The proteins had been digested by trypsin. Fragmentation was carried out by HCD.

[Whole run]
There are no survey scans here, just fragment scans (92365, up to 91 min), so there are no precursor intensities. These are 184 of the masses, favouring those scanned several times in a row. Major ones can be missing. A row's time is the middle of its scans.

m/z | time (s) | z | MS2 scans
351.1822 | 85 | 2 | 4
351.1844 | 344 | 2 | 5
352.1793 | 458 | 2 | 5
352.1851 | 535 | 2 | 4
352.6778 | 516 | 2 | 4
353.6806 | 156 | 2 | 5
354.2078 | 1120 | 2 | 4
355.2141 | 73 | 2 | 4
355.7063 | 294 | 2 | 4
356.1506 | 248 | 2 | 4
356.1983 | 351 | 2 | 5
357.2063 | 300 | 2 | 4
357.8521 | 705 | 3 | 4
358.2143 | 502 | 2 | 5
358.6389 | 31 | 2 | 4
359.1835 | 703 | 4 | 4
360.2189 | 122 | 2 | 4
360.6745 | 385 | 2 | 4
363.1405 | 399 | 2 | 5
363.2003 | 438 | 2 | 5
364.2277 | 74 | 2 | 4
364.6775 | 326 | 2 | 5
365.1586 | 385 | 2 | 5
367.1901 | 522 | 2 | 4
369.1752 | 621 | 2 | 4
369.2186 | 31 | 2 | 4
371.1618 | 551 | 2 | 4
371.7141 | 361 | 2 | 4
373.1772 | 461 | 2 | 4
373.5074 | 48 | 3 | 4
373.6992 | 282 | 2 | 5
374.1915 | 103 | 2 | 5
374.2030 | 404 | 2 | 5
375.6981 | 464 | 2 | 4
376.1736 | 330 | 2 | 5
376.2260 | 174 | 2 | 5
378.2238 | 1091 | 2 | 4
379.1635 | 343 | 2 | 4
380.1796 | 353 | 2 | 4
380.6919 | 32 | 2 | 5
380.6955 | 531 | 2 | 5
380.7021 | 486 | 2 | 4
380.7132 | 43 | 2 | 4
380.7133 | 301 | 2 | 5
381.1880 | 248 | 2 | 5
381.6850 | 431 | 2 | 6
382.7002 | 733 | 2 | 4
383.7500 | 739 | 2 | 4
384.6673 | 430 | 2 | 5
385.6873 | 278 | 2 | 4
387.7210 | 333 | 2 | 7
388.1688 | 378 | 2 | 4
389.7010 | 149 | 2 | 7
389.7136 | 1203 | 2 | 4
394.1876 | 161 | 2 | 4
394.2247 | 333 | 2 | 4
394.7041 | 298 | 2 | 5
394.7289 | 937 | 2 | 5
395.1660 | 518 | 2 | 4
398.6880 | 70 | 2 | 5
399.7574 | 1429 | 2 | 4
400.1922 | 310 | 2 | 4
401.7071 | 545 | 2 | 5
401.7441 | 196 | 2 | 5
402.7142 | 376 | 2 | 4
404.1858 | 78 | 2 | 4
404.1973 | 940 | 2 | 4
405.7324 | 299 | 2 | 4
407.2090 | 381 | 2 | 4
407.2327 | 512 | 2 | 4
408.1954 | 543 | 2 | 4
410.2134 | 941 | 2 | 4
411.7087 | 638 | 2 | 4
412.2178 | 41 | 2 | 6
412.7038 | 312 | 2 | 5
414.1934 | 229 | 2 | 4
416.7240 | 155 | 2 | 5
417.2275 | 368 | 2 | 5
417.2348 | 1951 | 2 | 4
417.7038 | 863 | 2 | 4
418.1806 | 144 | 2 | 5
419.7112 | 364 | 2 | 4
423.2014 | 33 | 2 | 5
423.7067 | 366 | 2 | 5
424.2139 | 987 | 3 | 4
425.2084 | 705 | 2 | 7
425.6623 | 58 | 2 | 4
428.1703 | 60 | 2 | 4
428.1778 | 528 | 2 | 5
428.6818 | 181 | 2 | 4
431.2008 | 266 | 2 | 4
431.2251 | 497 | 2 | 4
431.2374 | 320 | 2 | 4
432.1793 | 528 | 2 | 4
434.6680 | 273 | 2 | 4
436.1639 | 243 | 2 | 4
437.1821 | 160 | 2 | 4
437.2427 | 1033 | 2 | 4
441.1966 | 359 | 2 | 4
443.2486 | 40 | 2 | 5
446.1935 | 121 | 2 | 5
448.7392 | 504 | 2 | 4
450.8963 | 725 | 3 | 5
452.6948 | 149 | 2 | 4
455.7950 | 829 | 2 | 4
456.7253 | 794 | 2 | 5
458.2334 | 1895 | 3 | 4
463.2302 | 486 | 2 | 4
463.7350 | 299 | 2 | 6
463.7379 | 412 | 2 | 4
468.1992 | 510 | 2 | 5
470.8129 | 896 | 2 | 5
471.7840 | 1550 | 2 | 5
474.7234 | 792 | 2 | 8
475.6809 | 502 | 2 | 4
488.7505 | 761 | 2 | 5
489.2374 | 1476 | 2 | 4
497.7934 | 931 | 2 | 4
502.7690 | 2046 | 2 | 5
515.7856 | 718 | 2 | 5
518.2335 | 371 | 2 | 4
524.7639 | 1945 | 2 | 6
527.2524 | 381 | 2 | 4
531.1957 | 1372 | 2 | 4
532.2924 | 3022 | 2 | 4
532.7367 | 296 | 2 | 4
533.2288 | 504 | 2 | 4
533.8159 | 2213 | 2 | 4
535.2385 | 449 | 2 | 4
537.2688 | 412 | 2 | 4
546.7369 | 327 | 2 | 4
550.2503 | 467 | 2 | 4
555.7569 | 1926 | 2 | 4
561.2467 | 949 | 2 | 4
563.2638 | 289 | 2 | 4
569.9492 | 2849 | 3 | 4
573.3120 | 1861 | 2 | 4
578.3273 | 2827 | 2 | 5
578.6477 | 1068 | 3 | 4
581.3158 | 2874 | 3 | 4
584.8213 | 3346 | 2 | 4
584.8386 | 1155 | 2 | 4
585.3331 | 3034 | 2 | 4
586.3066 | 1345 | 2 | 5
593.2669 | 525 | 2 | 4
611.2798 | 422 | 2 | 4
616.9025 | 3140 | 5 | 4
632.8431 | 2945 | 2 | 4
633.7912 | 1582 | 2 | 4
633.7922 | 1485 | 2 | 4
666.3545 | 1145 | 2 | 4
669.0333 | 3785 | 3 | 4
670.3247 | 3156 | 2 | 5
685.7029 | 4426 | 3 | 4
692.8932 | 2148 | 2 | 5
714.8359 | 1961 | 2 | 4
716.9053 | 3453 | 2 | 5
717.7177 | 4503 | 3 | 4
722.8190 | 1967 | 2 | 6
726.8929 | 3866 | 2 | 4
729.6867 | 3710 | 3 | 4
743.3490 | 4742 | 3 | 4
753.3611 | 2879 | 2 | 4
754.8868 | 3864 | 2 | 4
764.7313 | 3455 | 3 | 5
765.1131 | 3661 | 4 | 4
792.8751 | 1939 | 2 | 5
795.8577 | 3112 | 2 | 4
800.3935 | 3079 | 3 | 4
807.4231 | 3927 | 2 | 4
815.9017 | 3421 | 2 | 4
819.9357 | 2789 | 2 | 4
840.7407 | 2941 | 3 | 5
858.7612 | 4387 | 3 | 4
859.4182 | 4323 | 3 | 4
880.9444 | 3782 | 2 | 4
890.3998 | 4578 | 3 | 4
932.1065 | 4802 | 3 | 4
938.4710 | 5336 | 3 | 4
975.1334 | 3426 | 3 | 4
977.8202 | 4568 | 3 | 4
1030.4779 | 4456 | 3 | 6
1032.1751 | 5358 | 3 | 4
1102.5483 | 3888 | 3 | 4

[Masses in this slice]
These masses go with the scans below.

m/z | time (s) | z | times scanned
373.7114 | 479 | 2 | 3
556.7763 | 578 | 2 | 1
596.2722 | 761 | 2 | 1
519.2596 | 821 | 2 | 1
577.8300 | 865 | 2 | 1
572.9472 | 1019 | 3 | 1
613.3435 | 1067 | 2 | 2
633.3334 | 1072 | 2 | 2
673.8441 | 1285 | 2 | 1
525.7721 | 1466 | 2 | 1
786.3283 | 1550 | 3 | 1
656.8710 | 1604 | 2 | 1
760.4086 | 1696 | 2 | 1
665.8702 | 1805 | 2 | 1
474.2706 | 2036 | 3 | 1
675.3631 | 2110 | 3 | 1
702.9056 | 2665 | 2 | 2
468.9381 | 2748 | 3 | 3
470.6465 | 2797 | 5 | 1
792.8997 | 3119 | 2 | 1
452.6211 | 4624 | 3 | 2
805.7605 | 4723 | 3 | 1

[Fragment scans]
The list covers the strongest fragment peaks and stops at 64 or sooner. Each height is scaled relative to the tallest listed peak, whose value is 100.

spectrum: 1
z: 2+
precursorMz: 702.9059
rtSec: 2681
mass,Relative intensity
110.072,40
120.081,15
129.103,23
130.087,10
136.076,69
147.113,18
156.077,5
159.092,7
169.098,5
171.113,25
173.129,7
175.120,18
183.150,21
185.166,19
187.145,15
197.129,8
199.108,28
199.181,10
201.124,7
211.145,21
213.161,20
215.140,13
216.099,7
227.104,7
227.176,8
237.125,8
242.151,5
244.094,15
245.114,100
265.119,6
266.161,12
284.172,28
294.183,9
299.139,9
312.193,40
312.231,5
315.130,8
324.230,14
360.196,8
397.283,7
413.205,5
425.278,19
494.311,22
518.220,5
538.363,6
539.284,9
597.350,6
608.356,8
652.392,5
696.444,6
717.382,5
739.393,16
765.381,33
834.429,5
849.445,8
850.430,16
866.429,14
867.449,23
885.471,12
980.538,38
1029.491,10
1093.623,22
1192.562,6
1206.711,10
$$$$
Sequences that fit: {"TPLLLQMNPIHK": "99%"}
Marked peaks:
147.113  y1 +K
284.172  y2 +H
494.311  y4 +PI
608.356  y5 +N
739.393  y6 +M
867.449  y7 +Q
980.538  y8 +L
1093.623  y9 +L
1206.711  y10 +L
199.108  b2 +TP
312.193  b3 +L
425.278  b4 +L
538.363  b5 +L
129.103  y1-H2O
130.087  y1-NH3
266.161  y2-H2O
850.430  y7-NH3
294.183  b3-H2O
171.113  a2
397.283  a4
324.230  int(PLL)
110.072  H immonium
Probably mixed in: LTYYTPEYQTK (2+, m/z 703.85): b2 215.140, y4 539.284, y6 765.381, y7 866.429, y8 1029.491, y9 1192.562

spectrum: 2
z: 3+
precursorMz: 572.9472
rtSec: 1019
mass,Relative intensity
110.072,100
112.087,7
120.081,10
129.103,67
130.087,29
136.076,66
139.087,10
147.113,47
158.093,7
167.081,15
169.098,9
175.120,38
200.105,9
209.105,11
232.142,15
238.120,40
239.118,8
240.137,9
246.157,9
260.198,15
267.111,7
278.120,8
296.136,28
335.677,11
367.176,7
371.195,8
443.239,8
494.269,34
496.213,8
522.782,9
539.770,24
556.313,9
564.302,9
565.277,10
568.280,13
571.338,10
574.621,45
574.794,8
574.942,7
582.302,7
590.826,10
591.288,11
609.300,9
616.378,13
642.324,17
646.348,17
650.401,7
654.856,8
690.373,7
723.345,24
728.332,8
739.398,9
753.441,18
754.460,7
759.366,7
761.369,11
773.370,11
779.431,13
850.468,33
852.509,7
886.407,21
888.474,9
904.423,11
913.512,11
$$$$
Sequences that fit: {"HVPHAQAAPTDTWER isolated at M+1": "65%"}
Marked peaks:
175.120  y1 +R
591.288  y4 +TWE
904.423  y7 +PTD
335.677  b6++
371.195  b7++ +A
158.093  y1-NH3
886.407  y7-H2O
110.072  H immonium
112.087  R-NH3 immonium

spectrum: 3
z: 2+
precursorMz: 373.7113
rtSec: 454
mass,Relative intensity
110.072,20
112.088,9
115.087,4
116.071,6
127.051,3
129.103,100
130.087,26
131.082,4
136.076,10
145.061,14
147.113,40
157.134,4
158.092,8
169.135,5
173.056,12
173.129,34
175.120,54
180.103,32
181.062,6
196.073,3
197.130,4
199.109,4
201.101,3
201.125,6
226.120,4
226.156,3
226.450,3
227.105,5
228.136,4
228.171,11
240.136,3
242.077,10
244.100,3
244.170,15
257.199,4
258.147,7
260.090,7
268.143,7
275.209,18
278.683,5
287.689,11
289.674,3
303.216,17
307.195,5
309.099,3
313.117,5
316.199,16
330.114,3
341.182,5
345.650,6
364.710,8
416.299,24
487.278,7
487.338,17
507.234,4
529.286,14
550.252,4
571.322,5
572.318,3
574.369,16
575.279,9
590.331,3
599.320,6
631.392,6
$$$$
Sequences that fit: {"DGSAIKR": "90%"}
Marked peaks:
175.120  y1 +R
303.216  y2 +K
416.299  y3 +I
487.338  y4 +A
244.170  y4++
574.369  y5 +S
287.689  y5++
631.392  y6 +G
316.199  y6++
173.056  b2 +DG
260.090  b3 +S
158.092  y1-NH3
278.683  y5-H2O++
307.195  y6-H2O++
242.077  b3-H2O
313.117  b4-H2O
145.061  a2
364.710  precursor-H2O++
112.088  R-NH3 immonium

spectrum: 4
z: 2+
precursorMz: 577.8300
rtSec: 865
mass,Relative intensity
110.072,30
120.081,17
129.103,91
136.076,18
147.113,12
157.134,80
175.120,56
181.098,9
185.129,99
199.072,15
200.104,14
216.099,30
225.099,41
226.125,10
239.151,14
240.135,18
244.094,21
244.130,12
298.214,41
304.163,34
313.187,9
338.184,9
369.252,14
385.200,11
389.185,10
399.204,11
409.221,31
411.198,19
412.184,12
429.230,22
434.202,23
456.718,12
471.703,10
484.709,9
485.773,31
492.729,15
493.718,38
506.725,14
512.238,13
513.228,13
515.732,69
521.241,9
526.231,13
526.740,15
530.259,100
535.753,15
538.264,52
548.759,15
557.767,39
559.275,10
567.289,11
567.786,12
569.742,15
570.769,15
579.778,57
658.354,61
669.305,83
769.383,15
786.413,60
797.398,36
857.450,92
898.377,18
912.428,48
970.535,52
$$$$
Sequences that fit: {"ALLAQKPEER": "99%"}
Marked peaks:
175.120  y1 +R
304.163  y2 +E
530.259  y4 +PE
658.354  y5 +K
786.413  y6 +Q
857.450  y7 +A
429.230  y7++
970.535  y8 +L
485.773  y8++
185.129  b2 +AL
298.214  b3 +L
369.252  b4 +A
513.228  y4-NH3
769.383  y6-NH3
385.200  y6-NH3++
157.134  a2
200.104  int(AQ)
313.187  int(LAQ)
Probably mixed in: NEDKMEFSR (2+, m/z 578.26): b2 244.094, y3 409.221, y4 538.264, y5 669.305, y6 797.398, y7 912.428

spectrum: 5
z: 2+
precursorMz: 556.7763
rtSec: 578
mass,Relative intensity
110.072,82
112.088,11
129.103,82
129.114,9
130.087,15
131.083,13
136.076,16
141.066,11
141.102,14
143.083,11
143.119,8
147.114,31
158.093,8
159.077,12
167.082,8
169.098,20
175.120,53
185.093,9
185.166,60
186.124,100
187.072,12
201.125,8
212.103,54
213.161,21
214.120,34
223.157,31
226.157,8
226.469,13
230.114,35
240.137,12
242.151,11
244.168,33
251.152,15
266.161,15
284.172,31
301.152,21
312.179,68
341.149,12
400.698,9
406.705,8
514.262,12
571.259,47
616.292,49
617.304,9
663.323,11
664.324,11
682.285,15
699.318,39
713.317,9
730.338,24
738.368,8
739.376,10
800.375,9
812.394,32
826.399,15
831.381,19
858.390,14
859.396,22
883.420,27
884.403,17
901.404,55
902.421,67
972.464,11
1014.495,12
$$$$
Sequences that fit: {"ASAALQGSDHR": "99%"}
Marked peaks:
175.120  y1 +R
312.179  y2 +H
571.259  y5 +GSD
699.318  y6 +Q
812.394  y7 +L
406.705  y7++
159.077  b2 +AS
230.114  b3 +A
301.152  b4 +A
158.093  y1-NH3
682.285  y6-NH3
141.066  b2-H2O
212.103  b3-H2O
131.083  a2
110.072  H immonium
112.088  R-NH3 immonium
129.114  R immonium

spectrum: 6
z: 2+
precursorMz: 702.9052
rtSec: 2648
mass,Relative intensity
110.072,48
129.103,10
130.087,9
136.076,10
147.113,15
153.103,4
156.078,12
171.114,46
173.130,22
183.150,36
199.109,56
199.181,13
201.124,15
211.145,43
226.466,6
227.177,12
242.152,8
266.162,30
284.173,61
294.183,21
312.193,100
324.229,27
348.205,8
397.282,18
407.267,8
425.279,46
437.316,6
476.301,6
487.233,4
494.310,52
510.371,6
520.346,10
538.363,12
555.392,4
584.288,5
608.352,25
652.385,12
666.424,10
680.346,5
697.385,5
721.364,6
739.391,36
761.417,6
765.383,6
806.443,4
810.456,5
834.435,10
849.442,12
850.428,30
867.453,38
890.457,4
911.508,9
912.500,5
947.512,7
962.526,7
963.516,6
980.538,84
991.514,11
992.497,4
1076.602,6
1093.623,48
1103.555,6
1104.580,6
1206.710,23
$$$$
The same precursor as scan 1. The peaks in common include scan 1's y2, y4, y5, y6, y7, y8, y9 and y10.
Sequences that fit: {"TPLLLQMNPIHK": "99%"}
Marked peaks:
147.113  y1 +K
284.173  y2 +H
494.310  y4 +PI
608.352  y5 +N
739.391  y6 +M
867.453  y7 +Q
980.538  y8 +L
1093.623  y9 +L
1206.710  y10 +L
652.385  y11++ +P
199.109  b2 +TP
312.193  b3 +L
425.279  b4 +L
538.363  b5 +L
666.424  b6 +Q
911.508  b8 +MN
129.103  y1-H2O
130.087  y1-NH3
266.162  y2-H2O
476.301  y4-H2O
850.428  y7-NH3
963.516  y8-NH3
1076.602  y9-NH3
294.183  b3-H2O
407.267  b4-H2O
520.346  b5-H2O
171.114  a2
397.282  a4
510.371  a5
183.150  int(PL-CO)
199.181  int(LL-CO)
211.145  int(PL)
227.177  int(LL)
242.152  int(LQ)
324.229  int(PLL)
348.205  int(PIH)
437.316  int(PLLL)
487.233  int(LQMN)
110.072  H immonium

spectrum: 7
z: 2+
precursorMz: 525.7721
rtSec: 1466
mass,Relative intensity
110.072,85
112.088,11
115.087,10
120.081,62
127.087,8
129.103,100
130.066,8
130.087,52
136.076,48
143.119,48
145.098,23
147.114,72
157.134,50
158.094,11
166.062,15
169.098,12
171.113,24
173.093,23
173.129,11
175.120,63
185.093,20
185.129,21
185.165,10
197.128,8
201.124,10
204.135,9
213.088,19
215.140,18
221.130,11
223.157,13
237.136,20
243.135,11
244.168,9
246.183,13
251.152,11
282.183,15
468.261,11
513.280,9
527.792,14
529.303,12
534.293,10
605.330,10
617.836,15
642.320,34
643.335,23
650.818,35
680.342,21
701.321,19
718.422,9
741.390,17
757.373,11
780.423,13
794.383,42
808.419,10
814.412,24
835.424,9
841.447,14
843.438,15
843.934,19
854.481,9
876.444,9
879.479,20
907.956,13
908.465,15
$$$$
Sequences that fit: {"VHIYEFSR": "98%"}
Marked peaks:
175.120  y1 +R
701.321  y5
814.412  y6 +I
237.136  b2 +VH
513.280  b4 +IY
642.320  b5 +E
158.094  y1-NH3
110.072  H immonium
112.088  R-NH3 immonium
120.081  F immonium
136.076  Y immonium

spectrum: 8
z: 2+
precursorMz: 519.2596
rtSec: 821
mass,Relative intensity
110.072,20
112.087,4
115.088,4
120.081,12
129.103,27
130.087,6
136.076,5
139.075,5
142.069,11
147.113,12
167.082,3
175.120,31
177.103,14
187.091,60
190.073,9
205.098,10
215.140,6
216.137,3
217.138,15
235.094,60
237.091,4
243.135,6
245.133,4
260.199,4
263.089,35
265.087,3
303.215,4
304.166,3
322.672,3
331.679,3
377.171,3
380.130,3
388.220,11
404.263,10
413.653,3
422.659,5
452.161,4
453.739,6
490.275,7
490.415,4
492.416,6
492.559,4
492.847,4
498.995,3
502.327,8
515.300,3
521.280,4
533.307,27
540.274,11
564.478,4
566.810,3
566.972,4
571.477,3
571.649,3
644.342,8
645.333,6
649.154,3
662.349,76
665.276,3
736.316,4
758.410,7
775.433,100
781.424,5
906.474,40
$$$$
Sequences that fit: {"MMIEETKR": "99%"}
Marked peaks:
175.120  y1 +R
303.215  y2 +K
404.263  y3 +T
533.307  y4 +E
662.349  y5 +E
331.679  y5++
775.433  y6 +I
388.220  y6++
906.474  y7 +M
453.739  y7++
263.089  b2 +MM
515.300  y4-H2O
644.342  y5-H2O
322.672  y5-H2O++
758.410  y6-NH3
235.094  a2
215.140  int(IE-CO)
217.138  int(MI-CO)
243.135  int(IE)
245.133  int(MI)
112.087  R-NH3 immonium

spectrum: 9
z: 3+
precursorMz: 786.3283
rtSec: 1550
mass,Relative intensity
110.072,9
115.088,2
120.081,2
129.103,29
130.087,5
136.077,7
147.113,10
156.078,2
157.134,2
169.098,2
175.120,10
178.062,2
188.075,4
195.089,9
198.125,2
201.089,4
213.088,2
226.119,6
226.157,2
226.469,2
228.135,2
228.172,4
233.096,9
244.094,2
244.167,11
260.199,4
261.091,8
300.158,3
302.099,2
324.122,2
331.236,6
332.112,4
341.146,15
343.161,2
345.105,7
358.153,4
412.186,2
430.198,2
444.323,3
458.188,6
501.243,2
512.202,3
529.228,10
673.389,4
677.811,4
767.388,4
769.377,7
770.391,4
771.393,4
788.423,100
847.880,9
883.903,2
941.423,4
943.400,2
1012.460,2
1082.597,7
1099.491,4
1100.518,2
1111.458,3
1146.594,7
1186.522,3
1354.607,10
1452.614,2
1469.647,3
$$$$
Sequences that fit: {"METDDAPQDPASSAGDHMQEPK": "99%"}
Marked peaks:
147.113  y1 +K
244.167  y2 +P
769.377  y6
941.423  y8 +GD
1012.460  y9 +A
1099.491  y10 +S
1186.522  y11 +S
1354.607  y13 +PA
677.811  y13++
1469.647  y14 +D
847.880  y16++ +PQ
261.091  b2 +ME
129.103  y1-H2O
130.087  y1-NH3
226.157  y2-H2O
1452.614  y14-NH3
233.096  a2
244.094  int(AGD)
302.099  int(DDA)
332.112  int(TDD)
341.146  int(PQD)
343.161  int(PASS)
412.186  int(DAPQ)
110.072  H immonium

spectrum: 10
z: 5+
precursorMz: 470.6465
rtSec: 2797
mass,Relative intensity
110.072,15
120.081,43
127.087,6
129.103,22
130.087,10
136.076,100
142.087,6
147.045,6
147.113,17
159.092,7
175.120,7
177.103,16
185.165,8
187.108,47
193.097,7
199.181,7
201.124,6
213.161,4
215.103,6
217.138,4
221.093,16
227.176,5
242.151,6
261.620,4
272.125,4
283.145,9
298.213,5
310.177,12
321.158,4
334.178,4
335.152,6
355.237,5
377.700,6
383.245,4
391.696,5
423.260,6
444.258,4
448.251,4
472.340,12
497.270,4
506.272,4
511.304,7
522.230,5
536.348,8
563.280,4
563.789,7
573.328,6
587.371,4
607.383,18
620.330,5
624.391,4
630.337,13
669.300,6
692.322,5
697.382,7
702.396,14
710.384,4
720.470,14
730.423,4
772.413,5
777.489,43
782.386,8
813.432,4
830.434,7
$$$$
Sequences that fit: {"DVPGTHEFLLLDEGKWQHVK isolated at M+1": "90%"}
Marked peaks:
147.113  y1 +K
383.245  y3 +HV
511.304  y4 +Q
697.382  y5 +W
506.272  y8++ +EGK
563.789  y9++ +D
620.330  y10++ +L
215.103  b2 +DV
129.103  y1-H2O
130.087  y1-NH3
497.270  y8-H2O++
187.108  a2
522.230  int(PGTHE)
669.300  int(PGTHEF)
110.072  H immonium
120.081  F immonium
159.092  W immonium

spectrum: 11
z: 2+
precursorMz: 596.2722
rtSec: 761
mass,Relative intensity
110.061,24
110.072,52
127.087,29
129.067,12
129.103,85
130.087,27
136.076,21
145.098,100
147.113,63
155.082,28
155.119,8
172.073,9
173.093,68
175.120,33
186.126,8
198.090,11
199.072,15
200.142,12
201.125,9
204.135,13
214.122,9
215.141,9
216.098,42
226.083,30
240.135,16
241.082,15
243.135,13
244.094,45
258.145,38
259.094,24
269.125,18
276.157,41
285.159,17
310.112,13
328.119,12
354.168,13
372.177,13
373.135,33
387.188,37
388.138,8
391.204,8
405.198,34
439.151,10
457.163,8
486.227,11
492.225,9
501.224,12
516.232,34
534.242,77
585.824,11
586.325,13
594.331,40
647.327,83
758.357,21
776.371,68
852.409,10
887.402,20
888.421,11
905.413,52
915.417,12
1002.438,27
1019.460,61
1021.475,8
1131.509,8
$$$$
Sequences that fit: no reliable match

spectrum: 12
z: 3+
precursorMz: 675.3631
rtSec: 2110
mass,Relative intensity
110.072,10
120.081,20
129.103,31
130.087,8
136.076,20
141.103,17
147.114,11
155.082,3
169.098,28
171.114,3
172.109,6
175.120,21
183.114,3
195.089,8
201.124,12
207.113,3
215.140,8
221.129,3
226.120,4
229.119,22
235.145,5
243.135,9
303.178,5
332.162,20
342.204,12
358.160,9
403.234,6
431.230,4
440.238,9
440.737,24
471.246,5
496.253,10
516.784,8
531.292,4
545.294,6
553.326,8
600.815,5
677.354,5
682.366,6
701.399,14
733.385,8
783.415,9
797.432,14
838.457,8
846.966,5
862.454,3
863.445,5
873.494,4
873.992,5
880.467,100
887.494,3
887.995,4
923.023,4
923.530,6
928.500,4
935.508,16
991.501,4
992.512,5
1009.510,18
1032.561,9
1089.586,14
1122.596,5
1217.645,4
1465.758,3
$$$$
Sequences that fit: {"PAYVKTFQGPPHGIQVER": "99%"}
Marked peaks:
175.120  y1 +R
403.234  y3 +VE
531.292  y4 +Q
701.399  y6 +GI
838.457  y7 +H
1032.561  y9 +PP
516.784  y9++
1217.645  y11 +QG
1465.758  y13 +TF
733.385  y13++
797.432  y14++ +K
846.966  y15++ +V
928.500  y16++ +Y
169.098  b2 +PA
332.162  b3 +Y
431.230  b4 +V
935.508  b8
1089.586  b10 +GP
545.294  b10++
600.815  y11-NH3++
141.103  a2
155.082  int(GP)
171.114  int(GI)
195.089  int(HG)
201.124  int(VE-CO)
229.119  int(VE)
110.072  H immonium
120.081  F immonium
136.076  Y immonium

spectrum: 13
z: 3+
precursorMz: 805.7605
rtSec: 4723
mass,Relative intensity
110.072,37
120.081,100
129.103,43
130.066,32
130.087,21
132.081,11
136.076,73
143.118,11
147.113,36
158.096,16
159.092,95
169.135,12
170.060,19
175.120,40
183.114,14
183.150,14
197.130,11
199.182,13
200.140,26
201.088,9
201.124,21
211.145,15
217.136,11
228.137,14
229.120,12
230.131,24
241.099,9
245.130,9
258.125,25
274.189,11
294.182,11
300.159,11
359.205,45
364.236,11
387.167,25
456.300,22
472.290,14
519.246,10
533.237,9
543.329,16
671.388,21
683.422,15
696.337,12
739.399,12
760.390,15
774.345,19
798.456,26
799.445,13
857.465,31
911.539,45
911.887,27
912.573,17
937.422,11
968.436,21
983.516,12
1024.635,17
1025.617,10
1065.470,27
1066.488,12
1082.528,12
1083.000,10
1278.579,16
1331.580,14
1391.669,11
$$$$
Sequences that fit: {"ERIDEMYQVNLILDNLPAIR": "99%"}
Marked peaks:
175.120  y1 +R
456.300  y4 +PAI
683.422  y6 +NL
798.456  y7 +D
911.539  y8 +L
1024.635  y9 +I
774.345  b6
937.422  b7 +Y
1065.470  b8 +Q
533.237  b8++
1278.579  b10 +VN
1391.669  b11 +L
696.337  b11++
136.076  Y immonium
Probably mixed in: LLHPFMPFVTEELWQALPSR (3+, m/z 804.42): y3 359.205, b3 364.236, y4 472.290, y5 543.329, y6 671.388, b6 739.399, y7 857.465, b8 983.516

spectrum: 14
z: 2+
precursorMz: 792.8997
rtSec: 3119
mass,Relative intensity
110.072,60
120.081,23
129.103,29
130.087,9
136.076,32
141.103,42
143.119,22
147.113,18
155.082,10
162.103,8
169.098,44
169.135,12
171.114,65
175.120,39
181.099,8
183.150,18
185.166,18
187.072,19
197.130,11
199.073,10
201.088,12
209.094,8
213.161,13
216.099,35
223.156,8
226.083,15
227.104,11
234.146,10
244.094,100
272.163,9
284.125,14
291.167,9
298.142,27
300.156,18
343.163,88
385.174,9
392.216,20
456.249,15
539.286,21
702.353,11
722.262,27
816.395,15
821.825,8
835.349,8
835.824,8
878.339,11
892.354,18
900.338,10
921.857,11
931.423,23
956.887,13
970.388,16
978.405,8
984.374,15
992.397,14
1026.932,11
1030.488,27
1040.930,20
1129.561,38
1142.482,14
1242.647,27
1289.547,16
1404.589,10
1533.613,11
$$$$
Sequences that fit: {"NEVIVVDNYFTGSK": "99%"}
Marked peaks:
147.113  y1 +K
234.146  y2 +S
291.167  y3 +G
392.216  y4 +T
539.286  y5 +F
702.353  y6 +Y
816.395  y7 +N
931.423  y8 +D
1030.488  y9 +V
1129.561  y10 +V
1242.647  y11 +I
244.094  b2 +NE
343.163  b3 +V
456.249  b4 +I
129.103  y1-H2O
130.087  y1-NH3
226.083  b2-H2O
216.099  a2
185.166  int(VI-CO)
213.161  int(VI)
120.081  F immonium
136.076  Y immonium

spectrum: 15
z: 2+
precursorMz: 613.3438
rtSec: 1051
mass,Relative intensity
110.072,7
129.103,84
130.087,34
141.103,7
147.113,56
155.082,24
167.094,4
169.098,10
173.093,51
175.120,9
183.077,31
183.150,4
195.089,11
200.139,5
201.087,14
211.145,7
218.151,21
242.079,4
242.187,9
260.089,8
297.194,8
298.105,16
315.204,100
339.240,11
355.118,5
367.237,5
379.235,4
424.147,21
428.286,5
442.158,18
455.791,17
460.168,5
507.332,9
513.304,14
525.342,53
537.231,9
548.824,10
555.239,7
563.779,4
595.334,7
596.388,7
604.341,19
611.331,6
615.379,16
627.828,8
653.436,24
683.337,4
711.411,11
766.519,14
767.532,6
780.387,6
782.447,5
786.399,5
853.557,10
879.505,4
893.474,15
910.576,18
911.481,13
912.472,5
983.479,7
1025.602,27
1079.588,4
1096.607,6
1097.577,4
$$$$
Sequences that fit: {"EADGSLKPLPAK": "99%"}
Marked peaks:
147.113  y1 +K
218.151  y2 +A
315.204  y3 +P
428.286  y4 +L
525.342  y5 +P
653.436  y6 +K
766.519  y7 +L
853.557  y8 +S
910.576  y9 +G
455.791  y9++
1025.602  y10 +D
513.304  y10++
548.824  y11++ +A
201.087  b2 +EA
460.168  b5 +DGS
911.481  b9
129.103  y1-H2O
130.087  y1-NH3
200.139  y2-H2O
297.194  y3-H2O
183.077  b2-H2O
298.105  b3-H2O
442.158  b5-H2O
555.239  b6-H2O
683.337  b7-H2O
780.387  b8-H2O
893.474  b9-H2O
173.093  a2
604.341  precursor-H2O++
141.103  int(PA-CO)
169.098  int(PA)
183.150  int(PL-CO)
211.145  int(PL)
242.079  int(DGS-H2O)
242.187  int(LK)
260.089  int(DGS)
339.240  int(LKP)
379.235  int(PLPA)

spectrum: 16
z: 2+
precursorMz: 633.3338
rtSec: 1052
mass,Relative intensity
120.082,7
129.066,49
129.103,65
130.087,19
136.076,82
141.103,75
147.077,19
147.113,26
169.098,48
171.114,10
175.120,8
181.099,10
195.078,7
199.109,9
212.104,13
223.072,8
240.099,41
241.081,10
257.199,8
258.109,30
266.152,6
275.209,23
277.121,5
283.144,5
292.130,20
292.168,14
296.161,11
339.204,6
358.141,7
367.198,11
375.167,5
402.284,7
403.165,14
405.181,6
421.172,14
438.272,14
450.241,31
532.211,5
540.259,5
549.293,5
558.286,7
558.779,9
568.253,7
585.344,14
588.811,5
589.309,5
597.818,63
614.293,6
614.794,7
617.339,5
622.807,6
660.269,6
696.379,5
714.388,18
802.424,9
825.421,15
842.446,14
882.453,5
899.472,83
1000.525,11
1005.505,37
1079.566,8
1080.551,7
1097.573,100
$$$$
Sequences that fit: {"APPTPGQNSLQR": "99%"}
Marked peaks:
175.120  y1 +R
617.339  y5
802.424  y7 +GQ
899.472  y8 +P
450.241  y8++
1000.525  y9 +T
1097.573  y10 +P
549.293  y10++
597.818  y11++ +P
169.098  b2 +AP
266.152  b3 +P
367.198  b4 +T
882.453  y8-NH3
1079.566  y10-H2O
1080.551  y10-NH3
588.811  y11-H2O++
589.309  y11-NH3++
141.103  a2
339.204  a4
171.114  int(PT-CO)
181.099  int(PT-H2O)
199.109  int(PT)
283.144  int(PGQ)
296.161  int(PPT)

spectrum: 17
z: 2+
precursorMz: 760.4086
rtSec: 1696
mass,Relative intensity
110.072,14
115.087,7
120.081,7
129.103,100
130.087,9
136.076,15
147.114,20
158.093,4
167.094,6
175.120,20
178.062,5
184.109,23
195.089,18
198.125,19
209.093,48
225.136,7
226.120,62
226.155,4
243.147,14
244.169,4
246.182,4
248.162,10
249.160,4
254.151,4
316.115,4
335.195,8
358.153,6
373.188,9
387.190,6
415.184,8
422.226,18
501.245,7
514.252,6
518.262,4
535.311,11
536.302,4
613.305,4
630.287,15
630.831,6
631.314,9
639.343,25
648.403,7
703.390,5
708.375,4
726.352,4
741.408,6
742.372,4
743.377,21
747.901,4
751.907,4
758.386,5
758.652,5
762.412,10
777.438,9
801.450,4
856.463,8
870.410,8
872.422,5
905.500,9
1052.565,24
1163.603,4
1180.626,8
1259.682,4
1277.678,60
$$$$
Sequences that fit: {"NKPQFQEIISSTK": "99%"}
Marked peaks:
147.114  y1 +K
248.162  y2 +T
335.195  y3 +S
422.226  y4 +S
535.311  y5 +I
777.438  y7 +EI
905.500  y8 +Q
1052.565  y9 +F
1180.626  y10 +Q
1277.678  y11 +P
639.343  y11++
703.390  y12++ +K
243.147  b2 +NK
872.422  b7
129.103  y1-H2O
130.087  y1-NH3
1163.603  y10-NH3
630.831  y11-NH3++
225.136  b2-H2O
226.120  b2-NH3
226.155  int(KP)
373.188  int(PQF)
501.245  int(PQFQ)
518.262  int(FQEI)
630.287  int(PQFQE)
743.377  int(PQFQEI)
120.081  F immonium

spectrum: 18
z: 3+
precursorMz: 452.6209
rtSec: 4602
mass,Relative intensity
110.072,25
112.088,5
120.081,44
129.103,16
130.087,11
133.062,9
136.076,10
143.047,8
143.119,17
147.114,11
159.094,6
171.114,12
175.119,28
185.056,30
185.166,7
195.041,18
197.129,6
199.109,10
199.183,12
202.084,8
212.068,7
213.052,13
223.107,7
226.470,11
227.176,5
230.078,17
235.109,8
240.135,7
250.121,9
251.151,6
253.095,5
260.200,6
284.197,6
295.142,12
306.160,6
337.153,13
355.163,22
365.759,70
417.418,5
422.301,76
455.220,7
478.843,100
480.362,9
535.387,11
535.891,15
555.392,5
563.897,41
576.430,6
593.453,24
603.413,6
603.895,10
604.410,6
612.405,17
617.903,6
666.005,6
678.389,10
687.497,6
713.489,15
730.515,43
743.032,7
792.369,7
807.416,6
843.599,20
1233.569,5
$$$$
Sequences that fit: unassigned

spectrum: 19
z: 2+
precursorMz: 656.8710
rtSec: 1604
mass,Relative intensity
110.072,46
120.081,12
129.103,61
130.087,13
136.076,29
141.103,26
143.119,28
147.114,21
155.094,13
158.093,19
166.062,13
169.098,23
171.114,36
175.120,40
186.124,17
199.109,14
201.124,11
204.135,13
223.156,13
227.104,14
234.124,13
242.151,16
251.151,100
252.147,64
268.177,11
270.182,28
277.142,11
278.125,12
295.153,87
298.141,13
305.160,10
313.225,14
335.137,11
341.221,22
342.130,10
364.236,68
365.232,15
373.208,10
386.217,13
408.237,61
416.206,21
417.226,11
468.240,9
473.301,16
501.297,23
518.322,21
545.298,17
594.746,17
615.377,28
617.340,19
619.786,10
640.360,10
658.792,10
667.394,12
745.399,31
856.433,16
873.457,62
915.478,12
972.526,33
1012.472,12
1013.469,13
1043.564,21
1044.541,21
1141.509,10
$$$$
Sequences that fit: {"VGLAVQQTVNQR": "99%"}
Marked peaks:
175.120  y1 +R
417.226  y3 +NQ
617.340  y5 +TV
745.399  y6 +Q
873.457  y7 +Q
972.526  y8 +V
1043.564  y9 +A
270.182  b3 +VGL
341.221  b4 +A
158.093  y1-NH3
856.433  y7-NH3
129.103  a2
313.225  a4
242.151  int(GLA)

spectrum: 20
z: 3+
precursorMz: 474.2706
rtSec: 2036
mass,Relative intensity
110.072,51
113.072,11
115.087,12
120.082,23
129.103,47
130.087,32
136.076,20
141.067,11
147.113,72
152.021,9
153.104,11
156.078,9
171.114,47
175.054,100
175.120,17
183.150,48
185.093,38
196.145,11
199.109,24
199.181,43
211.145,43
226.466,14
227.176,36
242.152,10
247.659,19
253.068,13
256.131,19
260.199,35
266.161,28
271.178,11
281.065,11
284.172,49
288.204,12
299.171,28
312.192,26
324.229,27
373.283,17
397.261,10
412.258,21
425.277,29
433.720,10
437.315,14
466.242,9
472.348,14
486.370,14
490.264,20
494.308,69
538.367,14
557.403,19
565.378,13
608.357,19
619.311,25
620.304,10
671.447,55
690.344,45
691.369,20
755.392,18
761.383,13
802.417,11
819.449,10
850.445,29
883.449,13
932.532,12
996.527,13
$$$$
Compared with scan 1, this peptide measures about 15.99 Da heavier. The peaks in common include that scan's b2, b3, b4, b5, y1, y2, y4 and y5. Moved by the same mass: scan 1's y6 to 755.392, y7 to 883.449, y8 to 996.527.
Sequences that fit: {"TPLLLQM[Oxidation]NPIHK": "99%"}
Marked peaks:
147.113  y1 +K
284.172  y2 +H
397.261  y3 +I
494.308  y4 +P
247.659  y4++
608.357  y5 +N
755.392  y6 +M[Oxidation]
883.449  y7 +Q
996.527  y8 +L
199.109  b2 +TP
312.192  b3 +L
425.277  b4 +L
538.367  b5 +L
129.103  y1-H2O
130.087  y1-NH3
266.161  y2-H2O
819.449  y7-CH4SO
433.720  y7-NH3++
932.532  y8-CH4SO
490.264  y8-NH3++
171.114  a2
324.229  int(PLL)
437.315  int(PLLL)
565.378  int(PLLLQ)
110.072  H immonium

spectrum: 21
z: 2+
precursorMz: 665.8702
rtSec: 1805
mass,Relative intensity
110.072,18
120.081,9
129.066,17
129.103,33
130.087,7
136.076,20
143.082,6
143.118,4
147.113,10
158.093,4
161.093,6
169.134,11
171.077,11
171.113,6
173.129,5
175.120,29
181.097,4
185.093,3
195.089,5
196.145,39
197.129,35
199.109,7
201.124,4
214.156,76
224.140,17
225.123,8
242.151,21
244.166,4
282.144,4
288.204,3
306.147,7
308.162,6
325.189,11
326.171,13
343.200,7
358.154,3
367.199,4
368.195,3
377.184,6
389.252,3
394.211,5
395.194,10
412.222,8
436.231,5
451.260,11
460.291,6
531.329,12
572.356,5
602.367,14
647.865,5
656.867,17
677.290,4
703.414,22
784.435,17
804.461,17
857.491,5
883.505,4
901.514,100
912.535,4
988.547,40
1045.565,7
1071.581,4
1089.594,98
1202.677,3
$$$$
Sequences that fit: {"QITSPTTAAATLR": "99%"}
Marked peaks:
175.120  y1 +R
288.204  y2 +L
389.252  y3 +T
460.291  y4 +A
531.329  y5 +A
602.367  y6 +A
703.414  y7 +T
804.461  y8 +T
901.514  y9 +P
451.260  y9++
988.547  y10 +S
1089.594  y11 +T
1202.677  y12 +I
242.151  b2 +QI
343.200  b3 +T
158.093  y1-NH3
883.505  y9-H2O
1071.581  y11-H2O
224.140  b2-H2O
225.123  b2-NH3
325.189  b3-H2O
326.171  b3-NH3
412.222  b4-H2O
214.156  a2
656.867  precursor-H2O++
143.082  int(AA)
171.113  int(PT-CO)
181.097  int(PT-H2O)
185.093  int(SP)
199.109  int(PT)

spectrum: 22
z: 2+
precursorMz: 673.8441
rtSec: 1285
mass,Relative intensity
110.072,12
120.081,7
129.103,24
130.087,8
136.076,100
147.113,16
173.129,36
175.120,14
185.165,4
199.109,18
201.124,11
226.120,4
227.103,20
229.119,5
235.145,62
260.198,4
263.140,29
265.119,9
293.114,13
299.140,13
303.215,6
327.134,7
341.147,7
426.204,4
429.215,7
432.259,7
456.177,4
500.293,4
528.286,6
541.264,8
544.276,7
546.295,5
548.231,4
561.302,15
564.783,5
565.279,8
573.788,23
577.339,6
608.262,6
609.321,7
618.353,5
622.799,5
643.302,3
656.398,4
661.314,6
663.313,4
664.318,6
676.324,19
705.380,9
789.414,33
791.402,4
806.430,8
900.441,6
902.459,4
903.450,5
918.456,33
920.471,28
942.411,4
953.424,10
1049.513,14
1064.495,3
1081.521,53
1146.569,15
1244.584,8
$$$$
Sequences that fit: {"SIPENTSTEQLK": "99%"}
Marked peaks:
147.113  y1 +K
260.198  y2 +L
618.353  y5 +TEQ
705.380  y6 +S
806.430  y7 +T
920.471  y8 +N
1049.513  y9 +E
1146.569  y10 +P
573.788  y10++
201.124  b2 +SI
541.264  b5 +PEN
129.103  y1-H2O
130.087  y1-NH3
902.459  y8-H2O
903.450  y8-NH3
564.783  y10-H2O++
565.279  y10-NH3++
942.411  b9-NH3
173.129  a2
341.147  int(PEN)
Probably mixed in: VYYELDEERK (2+, m/z 672.33): b2 263.140, y2 303.215, b3 426.204, y3 432.259, y4 561.302, y6 789.414, y7 918.456, y8 1081.521, y9 1244.584

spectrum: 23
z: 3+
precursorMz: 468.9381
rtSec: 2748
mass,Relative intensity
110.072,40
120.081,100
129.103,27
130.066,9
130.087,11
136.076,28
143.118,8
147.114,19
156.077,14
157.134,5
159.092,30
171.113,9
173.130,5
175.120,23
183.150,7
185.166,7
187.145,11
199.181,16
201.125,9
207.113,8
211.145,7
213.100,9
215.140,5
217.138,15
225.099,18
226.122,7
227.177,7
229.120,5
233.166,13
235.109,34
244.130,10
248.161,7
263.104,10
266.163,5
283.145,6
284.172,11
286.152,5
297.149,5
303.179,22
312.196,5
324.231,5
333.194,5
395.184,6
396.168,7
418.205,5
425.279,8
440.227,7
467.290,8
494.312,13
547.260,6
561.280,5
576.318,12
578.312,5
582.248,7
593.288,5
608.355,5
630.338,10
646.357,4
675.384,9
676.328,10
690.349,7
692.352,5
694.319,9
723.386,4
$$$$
The same neutral mass as scan 6, at another charge, but 2 min later. Shared peaks include scan 6's b3, b4, y1, y2, y4 and y5.
Sequences that fit: {"TPLLLQMNPIHK": "99%"}
Marked peaks:
147.114  y1 +K
284.172  y2 +H
494.312  y4 +PI
608.355  y5 +N
312.196  b3 +TPL
425.279  b4 +L
129.103  y1-H2O
130.087  y1-NH3
266.163  y2-H2O
171.113  a2
110.072  H immonium

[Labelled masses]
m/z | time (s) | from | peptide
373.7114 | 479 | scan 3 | DGSAIKR
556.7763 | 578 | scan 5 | ASAALQGSDHR
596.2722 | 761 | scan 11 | no label
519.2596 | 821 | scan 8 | MMIEETKR
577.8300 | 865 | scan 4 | ALLAQKPEER
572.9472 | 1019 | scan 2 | HVPHAQAAPTDTWER isolated at M+1 (uncertain)
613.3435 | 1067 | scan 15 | EADGSLKPLPAK
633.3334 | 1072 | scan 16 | APPTPGQNSLQR
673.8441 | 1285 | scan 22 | SIPENTSTEQLK
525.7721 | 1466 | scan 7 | VHIYEFSR
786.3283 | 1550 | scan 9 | METDDAPQDPASSAGDHMQEPK
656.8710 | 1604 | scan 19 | VGLAVQQTVNQR
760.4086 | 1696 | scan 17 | NKPQFQEIISSTK
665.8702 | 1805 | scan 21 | QITSPTTAAATLR
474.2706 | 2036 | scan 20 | TPLLLQM[Oxidation]NPIHK
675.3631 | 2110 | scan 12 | PAYVKTFQGPPHGIQVER
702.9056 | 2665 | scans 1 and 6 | TPLLLQMNPIHK
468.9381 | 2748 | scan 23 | TPLLLQMNPIHK
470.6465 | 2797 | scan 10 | DVPGTHEFLLLDEGKWQHVK isolated at M+1
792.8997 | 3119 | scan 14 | NEVIVVDNYFTGSK
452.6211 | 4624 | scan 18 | no label
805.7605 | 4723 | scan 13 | ERIDEMYQVNLILDNLPAIR